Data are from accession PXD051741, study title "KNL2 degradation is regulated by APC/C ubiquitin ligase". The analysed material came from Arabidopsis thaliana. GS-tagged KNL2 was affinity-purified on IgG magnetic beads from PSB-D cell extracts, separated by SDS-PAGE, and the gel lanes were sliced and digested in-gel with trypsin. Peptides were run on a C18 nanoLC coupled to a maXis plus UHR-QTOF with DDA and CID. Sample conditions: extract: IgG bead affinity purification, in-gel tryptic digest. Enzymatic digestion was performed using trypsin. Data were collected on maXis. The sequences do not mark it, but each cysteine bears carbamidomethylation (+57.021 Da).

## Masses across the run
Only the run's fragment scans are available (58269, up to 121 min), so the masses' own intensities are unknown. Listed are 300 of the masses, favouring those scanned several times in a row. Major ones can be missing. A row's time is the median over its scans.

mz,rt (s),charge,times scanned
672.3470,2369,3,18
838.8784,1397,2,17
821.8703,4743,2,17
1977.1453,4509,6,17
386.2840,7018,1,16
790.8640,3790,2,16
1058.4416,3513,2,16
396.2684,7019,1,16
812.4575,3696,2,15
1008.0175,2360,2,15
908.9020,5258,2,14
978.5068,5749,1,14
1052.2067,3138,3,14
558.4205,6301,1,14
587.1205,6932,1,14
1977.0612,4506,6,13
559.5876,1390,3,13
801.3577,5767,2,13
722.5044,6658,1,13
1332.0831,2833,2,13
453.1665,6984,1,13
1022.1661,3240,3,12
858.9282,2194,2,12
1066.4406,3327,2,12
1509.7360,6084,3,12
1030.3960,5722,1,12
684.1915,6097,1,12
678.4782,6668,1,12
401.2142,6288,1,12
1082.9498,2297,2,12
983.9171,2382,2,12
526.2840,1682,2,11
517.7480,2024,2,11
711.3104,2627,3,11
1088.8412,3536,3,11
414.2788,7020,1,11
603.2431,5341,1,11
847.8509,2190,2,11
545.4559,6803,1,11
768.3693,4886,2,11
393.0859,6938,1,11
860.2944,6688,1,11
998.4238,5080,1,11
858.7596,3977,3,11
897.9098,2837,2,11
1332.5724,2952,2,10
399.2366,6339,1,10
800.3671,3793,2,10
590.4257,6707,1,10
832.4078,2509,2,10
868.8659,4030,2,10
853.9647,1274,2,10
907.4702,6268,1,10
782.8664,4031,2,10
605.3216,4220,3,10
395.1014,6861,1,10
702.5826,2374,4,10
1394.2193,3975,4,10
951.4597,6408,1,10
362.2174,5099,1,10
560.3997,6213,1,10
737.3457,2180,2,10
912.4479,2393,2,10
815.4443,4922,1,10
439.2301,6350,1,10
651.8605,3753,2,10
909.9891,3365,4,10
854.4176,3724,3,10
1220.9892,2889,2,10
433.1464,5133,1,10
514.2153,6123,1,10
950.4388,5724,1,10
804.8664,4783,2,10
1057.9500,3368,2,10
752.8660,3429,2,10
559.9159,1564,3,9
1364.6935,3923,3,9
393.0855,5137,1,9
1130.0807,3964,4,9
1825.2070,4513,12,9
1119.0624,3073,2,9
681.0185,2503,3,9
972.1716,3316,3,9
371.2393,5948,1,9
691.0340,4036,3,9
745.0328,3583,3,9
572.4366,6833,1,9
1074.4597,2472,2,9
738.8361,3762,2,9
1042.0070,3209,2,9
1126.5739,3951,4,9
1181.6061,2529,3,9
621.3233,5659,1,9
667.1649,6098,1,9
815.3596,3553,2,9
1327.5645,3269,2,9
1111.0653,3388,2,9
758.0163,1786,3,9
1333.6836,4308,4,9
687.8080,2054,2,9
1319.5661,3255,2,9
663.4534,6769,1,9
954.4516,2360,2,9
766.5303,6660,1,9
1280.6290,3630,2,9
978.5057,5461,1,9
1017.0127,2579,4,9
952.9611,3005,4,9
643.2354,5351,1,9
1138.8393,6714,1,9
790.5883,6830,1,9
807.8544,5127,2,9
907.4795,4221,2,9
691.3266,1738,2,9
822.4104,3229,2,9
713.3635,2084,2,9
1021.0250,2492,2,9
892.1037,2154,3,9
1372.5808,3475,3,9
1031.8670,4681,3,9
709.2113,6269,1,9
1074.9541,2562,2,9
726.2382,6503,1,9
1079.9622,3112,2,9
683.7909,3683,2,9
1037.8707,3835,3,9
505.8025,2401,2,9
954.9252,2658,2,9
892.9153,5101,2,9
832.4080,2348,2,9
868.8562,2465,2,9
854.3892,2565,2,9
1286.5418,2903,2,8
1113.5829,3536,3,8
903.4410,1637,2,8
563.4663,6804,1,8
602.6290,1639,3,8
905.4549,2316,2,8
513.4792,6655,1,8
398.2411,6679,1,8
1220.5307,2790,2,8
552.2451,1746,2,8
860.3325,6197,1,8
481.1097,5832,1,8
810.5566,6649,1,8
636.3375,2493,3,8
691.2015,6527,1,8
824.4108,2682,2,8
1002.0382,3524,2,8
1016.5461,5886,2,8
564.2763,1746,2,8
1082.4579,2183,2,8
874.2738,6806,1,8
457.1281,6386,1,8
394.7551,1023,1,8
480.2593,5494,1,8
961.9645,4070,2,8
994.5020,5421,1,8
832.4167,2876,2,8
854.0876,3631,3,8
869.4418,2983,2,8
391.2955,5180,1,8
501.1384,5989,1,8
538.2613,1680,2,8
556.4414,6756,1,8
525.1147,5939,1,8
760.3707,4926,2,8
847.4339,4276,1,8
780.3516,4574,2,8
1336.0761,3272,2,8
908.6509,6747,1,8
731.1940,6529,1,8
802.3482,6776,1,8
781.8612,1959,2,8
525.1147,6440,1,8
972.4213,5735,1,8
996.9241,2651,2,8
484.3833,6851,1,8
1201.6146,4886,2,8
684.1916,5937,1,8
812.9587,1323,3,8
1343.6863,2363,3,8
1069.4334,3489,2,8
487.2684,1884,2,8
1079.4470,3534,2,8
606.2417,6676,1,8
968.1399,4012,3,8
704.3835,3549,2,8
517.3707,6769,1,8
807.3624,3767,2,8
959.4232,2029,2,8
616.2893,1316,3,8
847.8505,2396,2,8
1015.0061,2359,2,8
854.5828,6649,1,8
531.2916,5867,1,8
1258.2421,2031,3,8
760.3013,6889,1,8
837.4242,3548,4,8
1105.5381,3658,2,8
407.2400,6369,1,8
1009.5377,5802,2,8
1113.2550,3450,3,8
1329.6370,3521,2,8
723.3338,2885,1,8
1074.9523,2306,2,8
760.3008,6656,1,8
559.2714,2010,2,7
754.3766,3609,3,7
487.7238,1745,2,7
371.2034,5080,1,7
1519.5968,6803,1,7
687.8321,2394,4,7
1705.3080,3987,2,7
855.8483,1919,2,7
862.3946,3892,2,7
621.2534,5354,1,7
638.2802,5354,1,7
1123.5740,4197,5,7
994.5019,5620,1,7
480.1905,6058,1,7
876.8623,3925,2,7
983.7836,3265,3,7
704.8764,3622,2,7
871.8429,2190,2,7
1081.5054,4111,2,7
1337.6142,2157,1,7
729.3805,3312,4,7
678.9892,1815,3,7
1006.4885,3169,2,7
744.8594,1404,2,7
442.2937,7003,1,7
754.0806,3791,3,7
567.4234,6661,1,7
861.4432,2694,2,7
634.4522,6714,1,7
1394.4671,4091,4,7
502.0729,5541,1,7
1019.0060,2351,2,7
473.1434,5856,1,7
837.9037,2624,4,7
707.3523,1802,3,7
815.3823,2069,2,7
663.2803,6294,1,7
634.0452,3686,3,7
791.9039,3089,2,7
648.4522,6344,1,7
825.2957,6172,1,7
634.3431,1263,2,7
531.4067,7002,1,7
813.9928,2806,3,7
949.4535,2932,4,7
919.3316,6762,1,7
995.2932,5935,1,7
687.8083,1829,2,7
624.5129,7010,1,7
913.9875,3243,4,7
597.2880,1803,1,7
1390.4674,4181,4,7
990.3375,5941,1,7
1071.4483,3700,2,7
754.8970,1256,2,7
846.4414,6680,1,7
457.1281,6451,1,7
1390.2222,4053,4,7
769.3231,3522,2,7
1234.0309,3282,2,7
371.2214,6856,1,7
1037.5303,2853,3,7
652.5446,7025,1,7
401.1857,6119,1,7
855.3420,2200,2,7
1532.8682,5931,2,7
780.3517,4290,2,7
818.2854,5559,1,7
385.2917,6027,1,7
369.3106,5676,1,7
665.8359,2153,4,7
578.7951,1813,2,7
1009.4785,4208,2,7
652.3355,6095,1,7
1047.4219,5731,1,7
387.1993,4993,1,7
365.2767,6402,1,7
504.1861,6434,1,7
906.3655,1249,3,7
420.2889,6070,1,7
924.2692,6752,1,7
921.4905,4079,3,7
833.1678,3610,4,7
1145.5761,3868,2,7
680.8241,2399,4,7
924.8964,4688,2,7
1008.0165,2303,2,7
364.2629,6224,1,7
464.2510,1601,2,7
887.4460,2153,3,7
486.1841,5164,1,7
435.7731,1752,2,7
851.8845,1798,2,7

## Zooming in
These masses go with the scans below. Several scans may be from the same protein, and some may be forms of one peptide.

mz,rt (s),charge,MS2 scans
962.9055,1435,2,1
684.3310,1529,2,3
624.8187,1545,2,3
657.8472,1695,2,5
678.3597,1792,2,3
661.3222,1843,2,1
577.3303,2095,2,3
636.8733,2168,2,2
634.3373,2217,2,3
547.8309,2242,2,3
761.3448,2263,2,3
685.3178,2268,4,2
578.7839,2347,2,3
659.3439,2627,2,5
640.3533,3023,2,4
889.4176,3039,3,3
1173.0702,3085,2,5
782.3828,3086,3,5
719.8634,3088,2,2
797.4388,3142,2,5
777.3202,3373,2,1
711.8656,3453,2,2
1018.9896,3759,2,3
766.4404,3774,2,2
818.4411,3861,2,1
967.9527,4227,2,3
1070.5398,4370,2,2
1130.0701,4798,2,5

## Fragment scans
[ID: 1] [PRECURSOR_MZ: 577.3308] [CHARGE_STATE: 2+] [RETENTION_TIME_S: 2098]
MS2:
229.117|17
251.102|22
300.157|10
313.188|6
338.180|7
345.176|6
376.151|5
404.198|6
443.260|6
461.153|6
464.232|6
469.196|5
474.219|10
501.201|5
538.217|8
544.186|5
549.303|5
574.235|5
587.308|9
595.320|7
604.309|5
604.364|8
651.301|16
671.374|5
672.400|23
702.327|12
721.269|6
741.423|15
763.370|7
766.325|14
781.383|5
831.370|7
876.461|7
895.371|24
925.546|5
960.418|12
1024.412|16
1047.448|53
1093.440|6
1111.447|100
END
Ranking:
  IDAIHSGSLLK (prob. 90%)
Protein: Phosphoenolpyruvate carboxykinase (ATP) 1 (PCK1, Q9T074)
Ions assigned: y6 at 604.36; y7 at 741.42; y9 at 925.55; b2 at 229.12; b3 at 300.16; b8 at 781.38; b8-H2O at 763.37; b9-H2O at 876.46

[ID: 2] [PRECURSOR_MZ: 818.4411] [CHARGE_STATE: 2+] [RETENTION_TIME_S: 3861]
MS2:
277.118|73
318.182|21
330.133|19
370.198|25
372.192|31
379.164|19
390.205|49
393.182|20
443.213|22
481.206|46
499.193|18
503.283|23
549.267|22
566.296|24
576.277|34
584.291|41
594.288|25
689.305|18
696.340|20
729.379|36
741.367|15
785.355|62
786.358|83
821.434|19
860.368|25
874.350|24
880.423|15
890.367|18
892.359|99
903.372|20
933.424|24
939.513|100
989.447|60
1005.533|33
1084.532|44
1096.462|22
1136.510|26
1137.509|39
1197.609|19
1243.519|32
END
Ranking:
  (+42.01)-LVDVDLPIPEPTASK (prob. 40%)
  another sequence or form (prob. 60%)
Protein: Pentatricopeptide repeat-containing protein At4g16390, chloroplastic (P67, Q8GWE0), if the peptide is right
Ions assigned: y5 at 503.28; y7 at 729.38; y9 at 939.51; b3 at 370.20; b5 at 584.29

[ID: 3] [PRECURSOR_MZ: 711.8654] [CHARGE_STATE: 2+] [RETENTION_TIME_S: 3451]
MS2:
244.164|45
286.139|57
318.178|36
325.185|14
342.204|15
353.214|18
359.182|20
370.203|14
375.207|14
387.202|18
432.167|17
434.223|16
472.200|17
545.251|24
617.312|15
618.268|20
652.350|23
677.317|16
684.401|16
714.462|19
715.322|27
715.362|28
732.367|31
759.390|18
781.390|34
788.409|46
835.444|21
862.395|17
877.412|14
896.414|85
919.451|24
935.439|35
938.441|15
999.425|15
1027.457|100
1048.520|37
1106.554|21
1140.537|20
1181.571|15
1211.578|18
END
Ranking:
  GLFSVMHYLMPK (prob. 99%)
Protein: Phosphoenolpyruvate carboxykinase (ATP) 1 (PCK1, Q9T074)
Ions assigned: y2 at 244.16; y3 at 375.21; y6 at 788.41; y7 at 919.45; b3 at 318.18; b8 at 935.44; b9 at 1048.52; b4-H2O at 387.20; b6-H2O at 617.31; MHY internal at 432.17; MHYL internal at 545.25

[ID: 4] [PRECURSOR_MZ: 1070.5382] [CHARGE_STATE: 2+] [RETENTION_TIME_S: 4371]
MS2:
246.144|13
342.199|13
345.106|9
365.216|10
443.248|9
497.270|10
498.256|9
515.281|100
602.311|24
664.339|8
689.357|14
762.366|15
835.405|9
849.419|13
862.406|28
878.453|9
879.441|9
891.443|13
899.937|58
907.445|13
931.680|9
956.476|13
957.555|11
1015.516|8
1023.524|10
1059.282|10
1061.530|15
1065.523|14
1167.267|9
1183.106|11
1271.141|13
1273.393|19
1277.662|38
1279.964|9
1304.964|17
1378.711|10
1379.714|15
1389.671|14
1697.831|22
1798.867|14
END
Ranking:
  DLITN(+0.98)GFTPNWSTYAALVR (prob. 70%)
  another sequence or form (prob. 30%)
Protein: Pentatricopeptide repeat-containing protein At4g16390, chloroplastic (P67, Q8GWE0), if the peptide is right
Ions assigned: y11 at 1277.66; y12 at 1378.71; y15 at 1697.83; y15 2+ at 849.42; y16 at 1798.87; y16 2+ at 899.94; y17 2+ at 956.48; b3 at 342.20; b4 at 443.25; b7 at 762.37; precursor-H2O 2+ at 1061.53; y12 isotope at 1379.71

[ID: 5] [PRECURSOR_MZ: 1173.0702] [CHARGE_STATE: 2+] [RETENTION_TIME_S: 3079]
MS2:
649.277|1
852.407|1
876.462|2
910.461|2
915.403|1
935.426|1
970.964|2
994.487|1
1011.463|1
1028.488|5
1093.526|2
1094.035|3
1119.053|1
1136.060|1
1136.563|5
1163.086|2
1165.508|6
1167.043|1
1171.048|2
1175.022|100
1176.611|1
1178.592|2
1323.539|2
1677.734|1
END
Ranking:
  SAPTTPINQNAAAAFAAVSEEER (prob. 60%)
  another sequence or form (prob. 40%)
Protein: Phosphoenolpyruvate carboxykinase (ATP) 1 (PCK1, Q9T074), if the peptide is right
Ions assigned: y5 at 649.28; y21 2+ at 1094.04; b9 at 910.46

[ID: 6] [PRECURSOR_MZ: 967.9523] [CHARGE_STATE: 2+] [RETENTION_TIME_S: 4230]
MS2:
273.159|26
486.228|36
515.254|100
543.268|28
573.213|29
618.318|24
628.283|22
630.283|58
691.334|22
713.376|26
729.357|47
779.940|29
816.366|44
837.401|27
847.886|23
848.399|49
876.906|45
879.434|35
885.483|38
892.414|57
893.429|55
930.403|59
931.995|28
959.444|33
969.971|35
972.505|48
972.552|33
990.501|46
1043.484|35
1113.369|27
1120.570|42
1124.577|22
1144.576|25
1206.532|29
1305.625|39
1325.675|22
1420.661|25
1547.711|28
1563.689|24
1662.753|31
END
Ranking:
  (+26.02)-VFVNDQYLNWDPENR (prob. 85%)
  another sequence or form (prob. 15%)
Protein: Phosphoenolpyruvate carboxykinase (ATP) 1 (PCK1, Q9T074)
Ions assigned: y4 at 515.25; y5 at 630.28; y6 at 816.37; y7 at 930.40; y8 at 1043.48; y9 at 1206.53; y12 at 1563.69; y13 at 1662.75; b2 at 273.16; b6 at 729.36; b7 at 892.41; b10 at 1305.63; b11 at 1420.66; precursor-NH3 2+ at 959.44

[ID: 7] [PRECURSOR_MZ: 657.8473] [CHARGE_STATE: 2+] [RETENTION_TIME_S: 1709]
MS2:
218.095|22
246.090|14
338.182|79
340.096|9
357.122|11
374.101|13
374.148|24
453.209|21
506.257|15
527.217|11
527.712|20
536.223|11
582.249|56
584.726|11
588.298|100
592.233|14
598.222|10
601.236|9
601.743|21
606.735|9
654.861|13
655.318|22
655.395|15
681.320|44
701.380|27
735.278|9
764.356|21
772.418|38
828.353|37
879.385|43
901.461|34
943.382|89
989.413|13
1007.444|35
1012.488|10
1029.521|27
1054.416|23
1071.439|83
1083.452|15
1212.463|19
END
Ranking:
  VSVQEAIPQSEK (prob. 90%)
Protein: Pentatricopeptide repeat-containing protein At4g16390, chloroplastic (P67, Q8GWE0)
Ions assigned: y5 at 588.30; y6 at 701.38; y7 at 772.42; y8 at 901.46; y9 at 1029.52; y9-NH3 at 1012.49; y9-H2O 2+ at 506.26

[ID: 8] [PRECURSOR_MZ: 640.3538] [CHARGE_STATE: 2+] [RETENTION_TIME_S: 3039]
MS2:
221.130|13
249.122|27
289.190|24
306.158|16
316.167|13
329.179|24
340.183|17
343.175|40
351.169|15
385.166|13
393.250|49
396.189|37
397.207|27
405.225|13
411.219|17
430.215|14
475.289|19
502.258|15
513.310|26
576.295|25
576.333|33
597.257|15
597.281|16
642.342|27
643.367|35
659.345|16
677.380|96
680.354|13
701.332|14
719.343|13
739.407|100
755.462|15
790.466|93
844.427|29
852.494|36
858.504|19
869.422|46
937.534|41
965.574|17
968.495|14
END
Ranking:
  VGWFLTTSVAAK (prob. 99%)
Protein: Pentatricopeptide repeat-containing protein At4g16390, chloroplastic (P67, Q8GWE0)
Ions assigned: y3 at 289.19; y5 at 475.29; y6 at 576.33; y7 at 677.38; y8 at 790.47; y9 at 937.53; b3 at 343.18; SVAA internal at 329.18

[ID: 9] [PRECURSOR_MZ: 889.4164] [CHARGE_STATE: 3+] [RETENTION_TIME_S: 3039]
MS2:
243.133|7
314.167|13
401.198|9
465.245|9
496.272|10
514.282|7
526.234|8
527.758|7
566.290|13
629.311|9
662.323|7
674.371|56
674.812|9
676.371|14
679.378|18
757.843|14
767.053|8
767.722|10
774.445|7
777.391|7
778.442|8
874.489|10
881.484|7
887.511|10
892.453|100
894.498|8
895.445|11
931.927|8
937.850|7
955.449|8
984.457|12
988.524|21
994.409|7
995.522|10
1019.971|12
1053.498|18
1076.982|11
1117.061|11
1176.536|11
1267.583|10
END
Ranking:
  LAESLDACKPNEADVCDVITGFGGK (prob. 90%)
Protein: Pentatricopeptide repeat-containing protein At4g16390, chloroplastic (P67, Q8GWE0)
Ions assigned: y5 at 465.25; y6 at 566.29; y7 at 679.38; y8 at 778.44; y10 at 1053.50; y12 at 1267.58; y20 2+ at 1076.98; b3 at 314.17; b4 at 401.20; b5 at 514.28; b6 at 629.31; b14 2+ at 757.84; b5-H2O at 496.27

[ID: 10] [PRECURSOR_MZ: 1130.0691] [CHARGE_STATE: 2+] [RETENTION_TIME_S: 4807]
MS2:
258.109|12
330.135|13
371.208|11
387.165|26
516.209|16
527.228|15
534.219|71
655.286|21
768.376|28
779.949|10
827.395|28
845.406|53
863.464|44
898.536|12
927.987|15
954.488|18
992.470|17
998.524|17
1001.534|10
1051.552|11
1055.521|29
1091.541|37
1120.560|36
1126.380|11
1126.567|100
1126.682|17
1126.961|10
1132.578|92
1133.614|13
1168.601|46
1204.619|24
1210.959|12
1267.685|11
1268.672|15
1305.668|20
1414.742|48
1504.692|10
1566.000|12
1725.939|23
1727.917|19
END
Ranking:
  EAGFEPTLFVLTSVIQCYGK (prob. 99%)
Protein: Pentatricopeptide repeat-containing protein At4g16390, chloroplastic (P67, Q8GWE0)
Ions assigned: y4 at 527.23; y5 at 655.29; y6 at 768.38; y9 at 1055.52; y10 at 1168.60; y11 at 1267.69; y12 at 1414.74; y15 at 1725.94; y15 2+ at 863.46; y16 2+ at 927.99; y17 2+ at 1001.53; b3 at 258.11; b5 at 534.22; b8 at 845.41; b9 at 992.47; b10 at 1091.54; b11 at 1204.62; b12 at 1305.67; b4-H2O at 387.17; b5-H2O at 516.21; b8-H2O at 827.40

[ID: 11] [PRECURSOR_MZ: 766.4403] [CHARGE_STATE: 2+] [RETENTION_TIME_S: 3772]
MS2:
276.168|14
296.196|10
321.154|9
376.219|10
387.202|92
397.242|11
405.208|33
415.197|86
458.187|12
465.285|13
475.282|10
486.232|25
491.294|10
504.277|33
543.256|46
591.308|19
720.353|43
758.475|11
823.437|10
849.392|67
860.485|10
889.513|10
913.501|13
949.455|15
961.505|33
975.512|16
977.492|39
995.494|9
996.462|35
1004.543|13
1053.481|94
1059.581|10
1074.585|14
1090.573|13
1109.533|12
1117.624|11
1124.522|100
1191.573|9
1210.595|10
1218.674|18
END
Ranking:
  TVITLDMGLLVAGTK (prob. 90%)
Protein: Chaperone protein ClpC2, chloroplastic (CLPC2, Q9SXJ7)
Ions assigned: y4 at 376.22; y5 at 475.28; y8 at 758.48; y9 at 889.51; y10 at 1004.54; y11 at 1117.62; y12 at 1218.67; b3-H2O at 296.20; b4-H2O at 397.24

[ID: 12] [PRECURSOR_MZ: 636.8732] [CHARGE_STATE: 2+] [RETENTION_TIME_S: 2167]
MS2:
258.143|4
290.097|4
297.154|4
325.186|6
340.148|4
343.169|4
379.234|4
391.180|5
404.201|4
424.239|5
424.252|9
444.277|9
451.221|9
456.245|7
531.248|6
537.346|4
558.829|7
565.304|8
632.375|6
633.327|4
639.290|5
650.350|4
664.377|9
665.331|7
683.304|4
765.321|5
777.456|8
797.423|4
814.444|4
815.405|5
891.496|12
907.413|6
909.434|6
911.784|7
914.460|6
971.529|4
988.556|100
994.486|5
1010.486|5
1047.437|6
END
Ranking:
  GVKPNLVIYNR (prob. 99%)
Protein: Pentatricopeptide repeat-containing protein At4g16390, chloroplastic (P67, Q8GWE0)
Ions assigned: y4 at 565.30; y5 at 664.38; y6 at 777.46; y7 at 891.50; y8 at 988.56; y9 2+ at 558.83; y8-NH3 at 971.53; PNL internal at 325.19; PNLV internal at 424.25

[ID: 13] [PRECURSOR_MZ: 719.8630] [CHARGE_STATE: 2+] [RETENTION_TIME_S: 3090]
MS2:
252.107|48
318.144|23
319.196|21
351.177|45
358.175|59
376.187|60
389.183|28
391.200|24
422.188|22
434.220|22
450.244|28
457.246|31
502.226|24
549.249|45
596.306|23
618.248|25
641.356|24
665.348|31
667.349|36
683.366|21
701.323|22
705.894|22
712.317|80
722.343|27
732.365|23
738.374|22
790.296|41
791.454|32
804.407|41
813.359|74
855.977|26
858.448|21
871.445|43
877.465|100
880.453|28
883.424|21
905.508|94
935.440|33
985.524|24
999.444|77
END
Relative to scan 3, the neutral mass is about 16.00 Da heavier. The peaks in common include that scan's b8. Shifted by that mass: that scan's y3 to 391.20, y6 to 804.41.
Ranking:
  GLFSVMHYLM(+15.99)PK (prob. 90%)
Protein: Phosphoenolpyruvate carboxykinase (ATP) 1 (PCK1, Q9T074)
Ions assigned: y3 at 391.20; y5 at 667.35; y6 at 804.41; b8 at 935.44; y7-CH4SO at 871.45

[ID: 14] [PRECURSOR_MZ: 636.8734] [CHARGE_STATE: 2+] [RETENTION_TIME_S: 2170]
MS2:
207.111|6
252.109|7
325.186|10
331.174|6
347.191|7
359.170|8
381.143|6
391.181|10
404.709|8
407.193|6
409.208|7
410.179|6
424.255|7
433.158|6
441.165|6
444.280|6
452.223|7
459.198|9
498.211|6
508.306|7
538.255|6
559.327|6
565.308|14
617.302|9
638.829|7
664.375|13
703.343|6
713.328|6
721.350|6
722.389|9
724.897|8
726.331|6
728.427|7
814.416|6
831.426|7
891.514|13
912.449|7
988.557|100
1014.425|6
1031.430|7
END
The same precursor as scan 12 and at about the same time. The peaks in common include scan 12's y4, y5, y7 and y8.
Ranking:
  GVKPNLVIYNR (prob. 99%)
Protein: Pentatricopeptide repeat-containing protein At4g16390, chloroplastic (P67, Q8GWE0)
Ions assigned: y3 at 452.22; y4 at 565.31; y5 at 664.38; y7 at 891.51; y8 at 988.56; PNL internal at 325.19; PNLV internal at 424.26

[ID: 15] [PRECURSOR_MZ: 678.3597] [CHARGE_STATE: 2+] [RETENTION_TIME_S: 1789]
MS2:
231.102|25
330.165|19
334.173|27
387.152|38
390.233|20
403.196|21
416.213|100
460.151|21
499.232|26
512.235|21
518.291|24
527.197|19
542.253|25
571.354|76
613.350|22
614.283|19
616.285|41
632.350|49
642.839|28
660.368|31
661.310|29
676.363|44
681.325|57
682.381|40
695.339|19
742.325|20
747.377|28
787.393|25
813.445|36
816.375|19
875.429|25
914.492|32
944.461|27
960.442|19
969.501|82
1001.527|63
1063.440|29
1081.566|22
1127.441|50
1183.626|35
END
Ranking:
  ATTIDELHSLQK (prob. 50%)
  another sequence or form (prob. 50%)
Protein: Phosphoenolpyruvate carboxykinase (ATP) 1 (PCK1, Q9T074), if the peptide is right
Ions assigned: y8 at 969.50; y10 at 1183.63; y11 2+ at 642.84; b10 at 1081.57

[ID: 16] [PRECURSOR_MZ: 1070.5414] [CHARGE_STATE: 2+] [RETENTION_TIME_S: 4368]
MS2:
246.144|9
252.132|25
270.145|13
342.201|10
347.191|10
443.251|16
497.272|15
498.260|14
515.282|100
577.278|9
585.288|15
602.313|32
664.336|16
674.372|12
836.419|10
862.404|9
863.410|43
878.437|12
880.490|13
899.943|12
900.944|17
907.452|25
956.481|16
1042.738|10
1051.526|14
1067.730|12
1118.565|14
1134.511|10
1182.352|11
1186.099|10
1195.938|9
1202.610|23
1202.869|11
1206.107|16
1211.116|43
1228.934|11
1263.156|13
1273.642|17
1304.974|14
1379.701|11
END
Ranking:
  DLITNGFTPN(+0.98)WSTYAALVR (prob. 30%)
  DLITN(+0.98)GFTPNWSTYAALVR (prob. 20%)
  another sequence or form (prob. 50%)
Protein: Pentatricopeptide repeat-containing protein At4g16390, chloroplastic (P67, Q8GWE0), if the peptide is right
Ions assigned for the first candidate: y8 at 880.49; y12 at 1379.70; y16 2+ at 899.94; y17 2+ at 956.48; b3 at 342.20; b4 at 443.25

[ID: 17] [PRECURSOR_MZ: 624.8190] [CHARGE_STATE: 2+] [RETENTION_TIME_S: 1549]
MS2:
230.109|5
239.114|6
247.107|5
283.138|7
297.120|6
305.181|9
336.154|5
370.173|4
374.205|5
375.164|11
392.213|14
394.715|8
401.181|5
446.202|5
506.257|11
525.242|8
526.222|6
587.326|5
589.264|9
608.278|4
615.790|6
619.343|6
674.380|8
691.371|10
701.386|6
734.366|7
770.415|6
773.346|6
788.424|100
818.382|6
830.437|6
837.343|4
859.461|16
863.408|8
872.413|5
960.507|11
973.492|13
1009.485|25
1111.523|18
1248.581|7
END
Ranking:
  FQSVEAAAAAQR (prob. 60%)
  another sequence or form (prob. 40%)
Protein: Splicing factor-like protein (Q9FIB8), if the peptide is right
Ions assigned: y6 at 587.33; y10 at 973.49

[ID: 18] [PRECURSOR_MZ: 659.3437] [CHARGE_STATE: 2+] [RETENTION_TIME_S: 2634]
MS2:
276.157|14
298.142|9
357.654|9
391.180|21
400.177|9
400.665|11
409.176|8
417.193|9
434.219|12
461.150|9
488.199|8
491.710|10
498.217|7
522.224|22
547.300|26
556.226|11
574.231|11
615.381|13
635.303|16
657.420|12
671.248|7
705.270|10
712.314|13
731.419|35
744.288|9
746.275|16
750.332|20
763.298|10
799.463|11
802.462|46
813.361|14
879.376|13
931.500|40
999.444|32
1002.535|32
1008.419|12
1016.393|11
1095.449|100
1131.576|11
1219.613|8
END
Ranking:
  VSEAEAALLQMR (prob. 99%)
Protein: Pentatricopeptide repeat-containing protein At4g16390, chloroplastic (P67, Q8GWE0)
Ions assigned: y3 at 434.22; y4 at 547.30; y6 at 731.42; y7 at 802.46; y8 at 931.50; y9 at 1002.54; y10 at 1131.58; y3-NH3 at 417.19; b3-H2O at 298.14; b5-H2O at 498.22

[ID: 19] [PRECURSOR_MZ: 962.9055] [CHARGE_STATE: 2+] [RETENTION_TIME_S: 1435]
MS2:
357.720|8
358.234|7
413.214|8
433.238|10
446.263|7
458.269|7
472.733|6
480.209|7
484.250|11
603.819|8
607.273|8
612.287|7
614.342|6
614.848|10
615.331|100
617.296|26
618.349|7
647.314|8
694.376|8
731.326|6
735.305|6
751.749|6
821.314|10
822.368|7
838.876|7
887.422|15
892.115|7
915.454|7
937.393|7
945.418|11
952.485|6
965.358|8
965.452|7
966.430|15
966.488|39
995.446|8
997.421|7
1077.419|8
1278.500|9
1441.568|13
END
Ranking:
  NINAAYNSNPNDEDAM(+15.99)R (prob. 90%)
Protein: Heat shock protein 90-6, mitochondrial (HSP90-6, F4JFN3)
Ions assigned: y9 at 1077.42; y11 at 1278.50; y12 at 1441.57; b4 at 413.21; b5 at 484.25; b6 at 647.31

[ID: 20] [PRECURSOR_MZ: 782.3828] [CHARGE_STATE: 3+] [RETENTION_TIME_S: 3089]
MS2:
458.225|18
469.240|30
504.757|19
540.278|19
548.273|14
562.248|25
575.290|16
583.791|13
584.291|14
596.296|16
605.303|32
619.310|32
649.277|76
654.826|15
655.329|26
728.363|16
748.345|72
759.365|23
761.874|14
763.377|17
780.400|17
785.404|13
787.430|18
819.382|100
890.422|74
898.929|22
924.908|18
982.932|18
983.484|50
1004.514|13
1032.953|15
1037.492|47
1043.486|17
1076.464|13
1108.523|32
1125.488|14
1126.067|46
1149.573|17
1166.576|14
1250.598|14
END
Ranking:
  SAPTTPINQNAAAAFAAVSEEER (prob. 90%)
Protein: Phosphoenolpyruvate carboxykinase (ATP) 1 (PCK1, Q9T074)
Ions assigned: y4 at 562.25; y5 at 649.28; y6 at 748.35; y7 at 819.38; y8 at 890.42; y9 at 1037.49; y10 at 1108.52; y12 at 1250.60; b5 at 458.23; b12 at 1166.58

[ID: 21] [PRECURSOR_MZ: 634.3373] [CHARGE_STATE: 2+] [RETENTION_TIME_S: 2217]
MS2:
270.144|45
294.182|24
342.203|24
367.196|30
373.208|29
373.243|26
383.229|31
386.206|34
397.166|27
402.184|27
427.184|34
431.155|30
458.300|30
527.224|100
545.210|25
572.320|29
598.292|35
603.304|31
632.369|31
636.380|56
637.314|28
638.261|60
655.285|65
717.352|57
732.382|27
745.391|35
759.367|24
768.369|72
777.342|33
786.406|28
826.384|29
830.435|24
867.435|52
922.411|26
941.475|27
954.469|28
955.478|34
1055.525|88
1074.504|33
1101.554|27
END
Relative to scan 10, the neutral mass is about 991.46 Da lighter. Shared peaks include that scan's y4, y5, y6 and y9.
Ranking:
  VLTSVIQCYGK (prob. 99%)
Protein: Pentatricopeptide repeat-containing protein At4g16390, chloroplastic (P67, Q8GWE0)
Ions assigned: y3 at 367.20; y4 at 527.22; y5 at 655.29; y6 at 768.37; y7 at 867.44; y8 at 954.47; y9 at 1055.53; y5-NH3 at 638.26; b4-H2O at 383.23

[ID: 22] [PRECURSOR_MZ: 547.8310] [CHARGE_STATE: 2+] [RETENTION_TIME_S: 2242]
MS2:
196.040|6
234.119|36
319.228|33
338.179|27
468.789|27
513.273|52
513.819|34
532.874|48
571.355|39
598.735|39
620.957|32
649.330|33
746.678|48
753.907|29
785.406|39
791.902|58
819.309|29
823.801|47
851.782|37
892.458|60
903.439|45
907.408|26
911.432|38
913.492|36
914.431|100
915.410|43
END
Ranking: none found

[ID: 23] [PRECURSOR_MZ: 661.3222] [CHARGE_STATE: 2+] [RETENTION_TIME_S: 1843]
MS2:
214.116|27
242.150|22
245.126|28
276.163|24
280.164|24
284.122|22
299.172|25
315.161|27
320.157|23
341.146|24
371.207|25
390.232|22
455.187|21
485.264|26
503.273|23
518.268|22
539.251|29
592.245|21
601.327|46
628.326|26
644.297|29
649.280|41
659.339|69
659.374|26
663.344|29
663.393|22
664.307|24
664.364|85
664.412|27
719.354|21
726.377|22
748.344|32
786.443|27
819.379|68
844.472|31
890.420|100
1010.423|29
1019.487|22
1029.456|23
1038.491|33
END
Compared with scan 20, this peptide measures about 1023.50 Da lighter. Recurring here: that scan's y5, y6, y7 and y8.
Ranking:
  AAAAFAAVSEEER (prob. 90%)
Protein: Phosphoenolpyruvate carboxykinase (ATP) 1 (PCK1, Q9T074)
Ions assigned: y5 at 649.28; y6 at 748.34; y7 at 819.38; y8 at 890.42; b3 at 214.12; y9-H2O at 1019.49; AAV internal at 242.15

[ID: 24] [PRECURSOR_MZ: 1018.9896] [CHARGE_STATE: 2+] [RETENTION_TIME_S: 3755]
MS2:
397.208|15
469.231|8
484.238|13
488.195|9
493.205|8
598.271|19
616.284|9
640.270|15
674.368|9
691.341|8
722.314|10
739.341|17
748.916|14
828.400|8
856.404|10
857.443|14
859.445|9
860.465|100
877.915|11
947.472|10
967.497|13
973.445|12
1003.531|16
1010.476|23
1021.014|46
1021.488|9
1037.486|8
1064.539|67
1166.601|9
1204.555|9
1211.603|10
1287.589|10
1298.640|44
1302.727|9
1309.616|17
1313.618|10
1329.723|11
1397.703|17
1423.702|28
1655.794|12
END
Ranking:
  NYSQFVSFPIYTWQEK (prob. 90%)
Protein: Heat shock protein 90-6, mitochondrial (HSP90-6, F4JFN3)
Ions assigned: y5 at 691.34; y7 at 967.50; y8 at 1064.54; y9 at 1211.60; y10 at 1298.64; y11 at 1397.70; b4 at 493.21; b5 at 640.27; b6 at 739.34; b8 at 973.45; y13-NH3 at 1655.79; y13-NH3 2+ at 828.40; b6-NH3 at 722.31; precursor-NH3 2+ at 1010.48

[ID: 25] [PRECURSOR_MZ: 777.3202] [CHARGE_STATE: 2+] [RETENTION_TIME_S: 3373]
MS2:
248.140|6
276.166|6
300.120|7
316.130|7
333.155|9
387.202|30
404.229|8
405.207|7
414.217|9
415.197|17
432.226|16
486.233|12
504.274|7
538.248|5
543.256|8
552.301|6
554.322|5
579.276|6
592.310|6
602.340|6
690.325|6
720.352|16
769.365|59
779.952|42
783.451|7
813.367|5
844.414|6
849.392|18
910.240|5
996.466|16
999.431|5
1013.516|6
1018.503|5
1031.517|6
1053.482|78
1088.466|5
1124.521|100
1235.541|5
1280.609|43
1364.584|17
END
Ranking:
  (+42.01)-M(+15.99)EFDEYEYLEK (prob. 90%)
Protein: Splicing factor-like protein (Q9FIB8)
Ions assigned: y4 at 552.30; y6 at 844.41; y8 at 1088.47; y9 at 1235.54; y10 at 1364.58

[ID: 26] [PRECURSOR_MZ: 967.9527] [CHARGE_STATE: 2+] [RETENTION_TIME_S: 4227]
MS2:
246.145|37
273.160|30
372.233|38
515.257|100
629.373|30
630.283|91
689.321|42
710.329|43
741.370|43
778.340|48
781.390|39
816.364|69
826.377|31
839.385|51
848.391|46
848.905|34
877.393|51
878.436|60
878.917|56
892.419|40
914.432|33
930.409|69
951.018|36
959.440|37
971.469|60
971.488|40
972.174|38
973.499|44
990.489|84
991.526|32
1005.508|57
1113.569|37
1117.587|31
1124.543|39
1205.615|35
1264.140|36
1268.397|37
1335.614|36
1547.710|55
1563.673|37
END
The same precursor as scan 6 and at about the same time. The peaks in common include that scan's b2, b7, y4, y5, y6, y7 and y12.
Ranking:
  (+26.02)-VFVNDQYLNWDPENR (prob. 90%)
Protein: Phosphoenolpyruvate carboxykinase (ATP) 1 (PCK1, Q9T074)
Ions assigned: y4 at 515.26; y5 at 630.28; y6 at 816.36; y7 at 930.41; y12 at 1563.67; b2 at 273.16; b3 at 372.23; b7 at 892.42; b8 at 1005.51; precursor-NH3 2+ at 959.44

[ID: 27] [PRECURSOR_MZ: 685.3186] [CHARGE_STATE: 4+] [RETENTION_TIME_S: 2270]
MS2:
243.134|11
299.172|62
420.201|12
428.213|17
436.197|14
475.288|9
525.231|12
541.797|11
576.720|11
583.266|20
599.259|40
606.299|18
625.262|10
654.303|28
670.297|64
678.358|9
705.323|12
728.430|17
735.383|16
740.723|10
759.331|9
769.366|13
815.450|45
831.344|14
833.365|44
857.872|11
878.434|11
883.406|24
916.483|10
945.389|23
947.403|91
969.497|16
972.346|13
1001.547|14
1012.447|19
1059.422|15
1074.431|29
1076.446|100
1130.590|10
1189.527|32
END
Ranking:
  GSGVCHDDSGPTVNATTIDELHSLQK (prob. 60%)
  another sequence or form (prob. 40%)
Protein: Phosphoenolpyruvate carboxykinase (ATP) 1 (PCK1, Q9T074), if the peptide is right
Ions assigned: y4 at 475.29; y8 at 969.50; y9 2+ at 541.80; y12 2+ at 678.36; y13 2+ at 735.38; b10 at 972.35; b12-H2O 2+ at 576.72

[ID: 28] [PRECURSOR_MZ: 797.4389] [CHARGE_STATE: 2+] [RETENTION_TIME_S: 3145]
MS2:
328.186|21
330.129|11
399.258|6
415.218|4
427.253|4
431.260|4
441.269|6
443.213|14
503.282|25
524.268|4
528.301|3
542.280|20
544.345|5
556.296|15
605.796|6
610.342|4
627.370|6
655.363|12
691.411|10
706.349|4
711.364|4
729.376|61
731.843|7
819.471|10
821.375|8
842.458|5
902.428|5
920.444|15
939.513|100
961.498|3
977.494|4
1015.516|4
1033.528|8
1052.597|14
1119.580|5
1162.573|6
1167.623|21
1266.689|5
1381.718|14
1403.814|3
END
Ranking:
  LVDVDLPIPEPTASK (prob. 99%)
Protein: Pentatricopeptide repeat-containing protein At4g16390, chloroplastic (P67, Q8GWE0)
Ions assigned: y5 at 503.28; y7 at 729.38; y8 at 842.46; y9 at 939.51; y10 at 1052.60; y11 at 1167.62; y12 at 1266.69; y13 at 1381.72; b3 at 328.19; b4 at 427.25; b5 at 542.28; b6 at 655.36; y7-H2O at 711.36; b5-H2O at 524.27; a4 at 399.26; a6 at 627.37; DVD internal at 330.13; DVDL internal at 443.21

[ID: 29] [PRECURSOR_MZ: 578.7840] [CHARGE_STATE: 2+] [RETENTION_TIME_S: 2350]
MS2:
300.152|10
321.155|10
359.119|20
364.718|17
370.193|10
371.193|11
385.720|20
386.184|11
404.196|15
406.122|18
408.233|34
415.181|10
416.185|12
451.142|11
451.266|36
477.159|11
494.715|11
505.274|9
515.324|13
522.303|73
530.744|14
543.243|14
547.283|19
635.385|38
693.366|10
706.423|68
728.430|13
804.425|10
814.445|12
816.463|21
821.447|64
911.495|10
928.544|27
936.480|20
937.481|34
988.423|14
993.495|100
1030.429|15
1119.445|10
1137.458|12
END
Ranking:
  YGDDALAIYR (prob. 99%)
Protein: Pentatricopeptide repeat-containing protein At4g16390, chloroplastic (P67, Q8GWE0)
Ions assigned: y3 at 451.27; y4 at 522.30; y5 at 635.39; y6 at 706.42; y7 at 821.45; y8 at 936.48; y9 at 993.50; b4 at 451.14; y2-NH3 at 321.16; y4-NH3 at 505.27; y7-NH3 at 804.43; GDDA internal at 359.12; DALA internal at 371.19; DDAL internal at 415.18

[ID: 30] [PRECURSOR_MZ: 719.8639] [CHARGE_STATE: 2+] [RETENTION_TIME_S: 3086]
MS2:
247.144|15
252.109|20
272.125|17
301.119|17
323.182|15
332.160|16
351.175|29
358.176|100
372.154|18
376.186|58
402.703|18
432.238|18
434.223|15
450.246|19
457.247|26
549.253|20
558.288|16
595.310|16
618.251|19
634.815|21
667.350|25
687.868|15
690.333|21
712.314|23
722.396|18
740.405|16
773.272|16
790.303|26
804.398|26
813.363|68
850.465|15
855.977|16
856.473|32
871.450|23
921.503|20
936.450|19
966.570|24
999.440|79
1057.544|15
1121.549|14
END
Ranking:
  GLFSVMHYLM(+15.99)PK (prob. 90%)
Protein: Phosphoenolpyruvate carboxykinase (ATP) 1 (PCK1, Q9T074)
Ions assigned: y5 at 667.35; y6 at 804.40; y6 2+ at 402.70; y9 at 1121.55; y10 2+ at 634.82; y6-CH4SO at 740.41; y7-CH4SO at 871.45; y9-CH4SO at 1057.54; precursor-CH4SO 2+ at 687.87

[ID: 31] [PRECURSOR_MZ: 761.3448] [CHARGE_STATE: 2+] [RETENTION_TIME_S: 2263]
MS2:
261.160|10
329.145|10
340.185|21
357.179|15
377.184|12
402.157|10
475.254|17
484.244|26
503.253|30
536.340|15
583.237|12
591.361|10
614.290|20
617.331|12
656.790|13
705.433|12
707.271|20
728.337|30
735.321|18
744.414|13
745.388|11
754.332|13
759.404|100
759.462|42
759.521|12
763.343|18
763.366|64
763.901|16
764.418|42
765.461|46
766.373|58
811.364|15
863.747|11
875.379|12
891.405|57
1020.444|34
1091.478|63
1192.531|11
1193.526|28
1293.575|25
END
Ranking:
  EVTTAEYNEFYR (prob. 99%)
Protein: Heat shock protein 90-6, mitochondrial (HSP90-6, F4JFN3)
Ions assigned: y4 at 614.29; y5 at 728.34; y6 at 891.41; y7 at 1020.44; y8 at 1091.48; y9 at 1192.53; y10 at 1293.58; b5-H2O at 484.24

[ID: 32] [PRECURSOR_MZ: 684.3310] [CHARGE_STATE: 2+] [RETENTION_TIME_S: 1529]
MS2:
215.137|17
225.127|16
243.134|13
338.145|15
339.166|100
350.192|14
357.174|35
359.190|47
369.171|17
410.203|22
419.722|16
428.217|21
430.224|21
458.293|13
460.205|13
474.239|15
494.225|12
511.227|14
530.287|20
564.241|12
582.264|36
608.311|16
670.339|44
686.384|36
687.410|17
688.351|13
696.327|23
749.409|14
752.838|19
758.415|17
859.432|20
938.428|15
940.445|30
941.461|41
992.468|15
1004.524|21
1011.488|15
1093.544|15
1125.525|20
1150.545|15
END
Ranking:
  ELNAPFHEAPDK (prob. 99%)
Protein: Pentatricopeptide repeat-containing protein At4g16390, chloroplastic (P67, Q8GWE0)
Ions assigned: y3 at 359.19; y4 at 430.22; y6 at 696.33; y8 at 940.45; y9 at 1011.49; y10 at 1125.53; b2 at 243.13; b3 at 357.17; b8 at 938.43; b3-H2O at 339.17; b4-H2O at 410.20; a2 at 215.14; HEA internal at 338.15; PFHE internal at 511.23; PFHEA internal at 582.26

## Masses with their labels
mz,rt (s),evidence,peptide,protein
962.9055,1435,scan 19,NINAAYNSNPNDEDAM(+15.99)R,HSP90-6
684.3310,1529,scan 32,ELNAPFHEAPDK,P67
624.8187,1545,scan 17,FQSVEAAAAAQR (uncertain),"Splicing factor-like protein (Q9FIB8), if the peptide is right"
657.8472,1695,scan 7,VSVQEAIPQSEK,P67
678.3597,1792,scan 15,ATTIDELHSLQK (uncertain),"PCK1, if the peptide is right"
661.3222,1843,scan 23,AAAAFAAVSEEER,PCK1
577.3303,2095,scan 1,IDAIHSGSLLK,PCK1
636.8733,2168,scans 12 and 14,GVKPNLVIYNR,P67
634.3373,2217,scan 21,VLTSVIQCYGK,P67
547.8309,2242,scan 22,not assigned,-
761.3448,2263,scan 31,EVTTAEYNEFYR,HSP90-6
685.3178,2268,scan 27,GSGVCHDDSGPTVNATTIDELHSLQK (uncertain),"PCK1, if the peptide is right"
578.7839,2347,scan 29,YGDDALAIYR,P67
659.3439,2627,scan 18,VSEAEAALLQMR,P67
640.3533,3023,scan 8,VGWFLTTSVAAK,P67
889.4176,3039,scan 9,LAESLDACKPNEADVCDVITGFGGK,P67
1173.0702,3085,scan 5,SAPTTPINQNAAAAFAAVSEEER (uncertain),"PCK1, if the peptide is right"
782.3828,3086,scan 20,SAPTTPINQNAAAAFAAVSEEER,PCK1
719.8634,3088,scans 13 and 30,GLFSVMHYLM(+15.99)PK,PCK1
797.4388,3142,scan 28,LVDVDLPIPEPTASK,P67
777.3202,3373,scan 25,(+42.01)-M(+15.99)EFDEYEYLEK,Splicing factor-like protein (Q9FIB8)
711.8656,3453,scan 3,GLFSVMHYLMPK,PCK1
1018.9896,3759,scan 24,NYSQFVSFPIYTWQEK,HSP90-6
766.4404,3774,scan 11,TVITLDMGLLVAGTK,CLPC2
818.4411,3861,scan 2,(+42.01)-LVDVDLPIPEPTASK (only a guess),"P67, if the peptide is right"
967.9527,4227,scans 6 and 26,(+26.02)-VFVNDQYLNWDPENR,PCK1
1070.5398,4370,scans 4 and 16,DLITN(+0.98)GFTPNWSTYAALVR (uncertain),"P67, if the peptide is right"
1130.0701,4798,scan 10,EAGFEPTLFVLTSVIQCYGK,P67

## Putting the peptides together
- Scans 1, 3, 6, 13, 20, 23, 26 and 30: 5 peptides of Phosphoenolpyruvate carboxykinase (ATP) 1 (PCK1, Q9T074). These scans cover residues 62-84, 239-253, 335-346 and 584-594 of its 671 residues. Scans 5, 15 and 27 may belong here too.
- Scans 7, 8, 9, 10, 12, 14, 18, 21, 28, 29 and 32: 10 peptides of Pentatricopeptide repeat-containing protein At4g16390, chloroplastic (P67, Q8GWE0). These scans cover residues 57-68, 71-85, 115-139, 310-320, 365-374, 437-468 and 665-688 of its 702 residues. Scans 2, 4 and 16 may belong here too.
- Scans 19, 24 and 31: 3 peptides of Heat shock protein 90-6, mitochondrial (HSP90-6, F4JFN3). These scans cover residues 294-309, 365-376 and 709-725 of its 799 residues.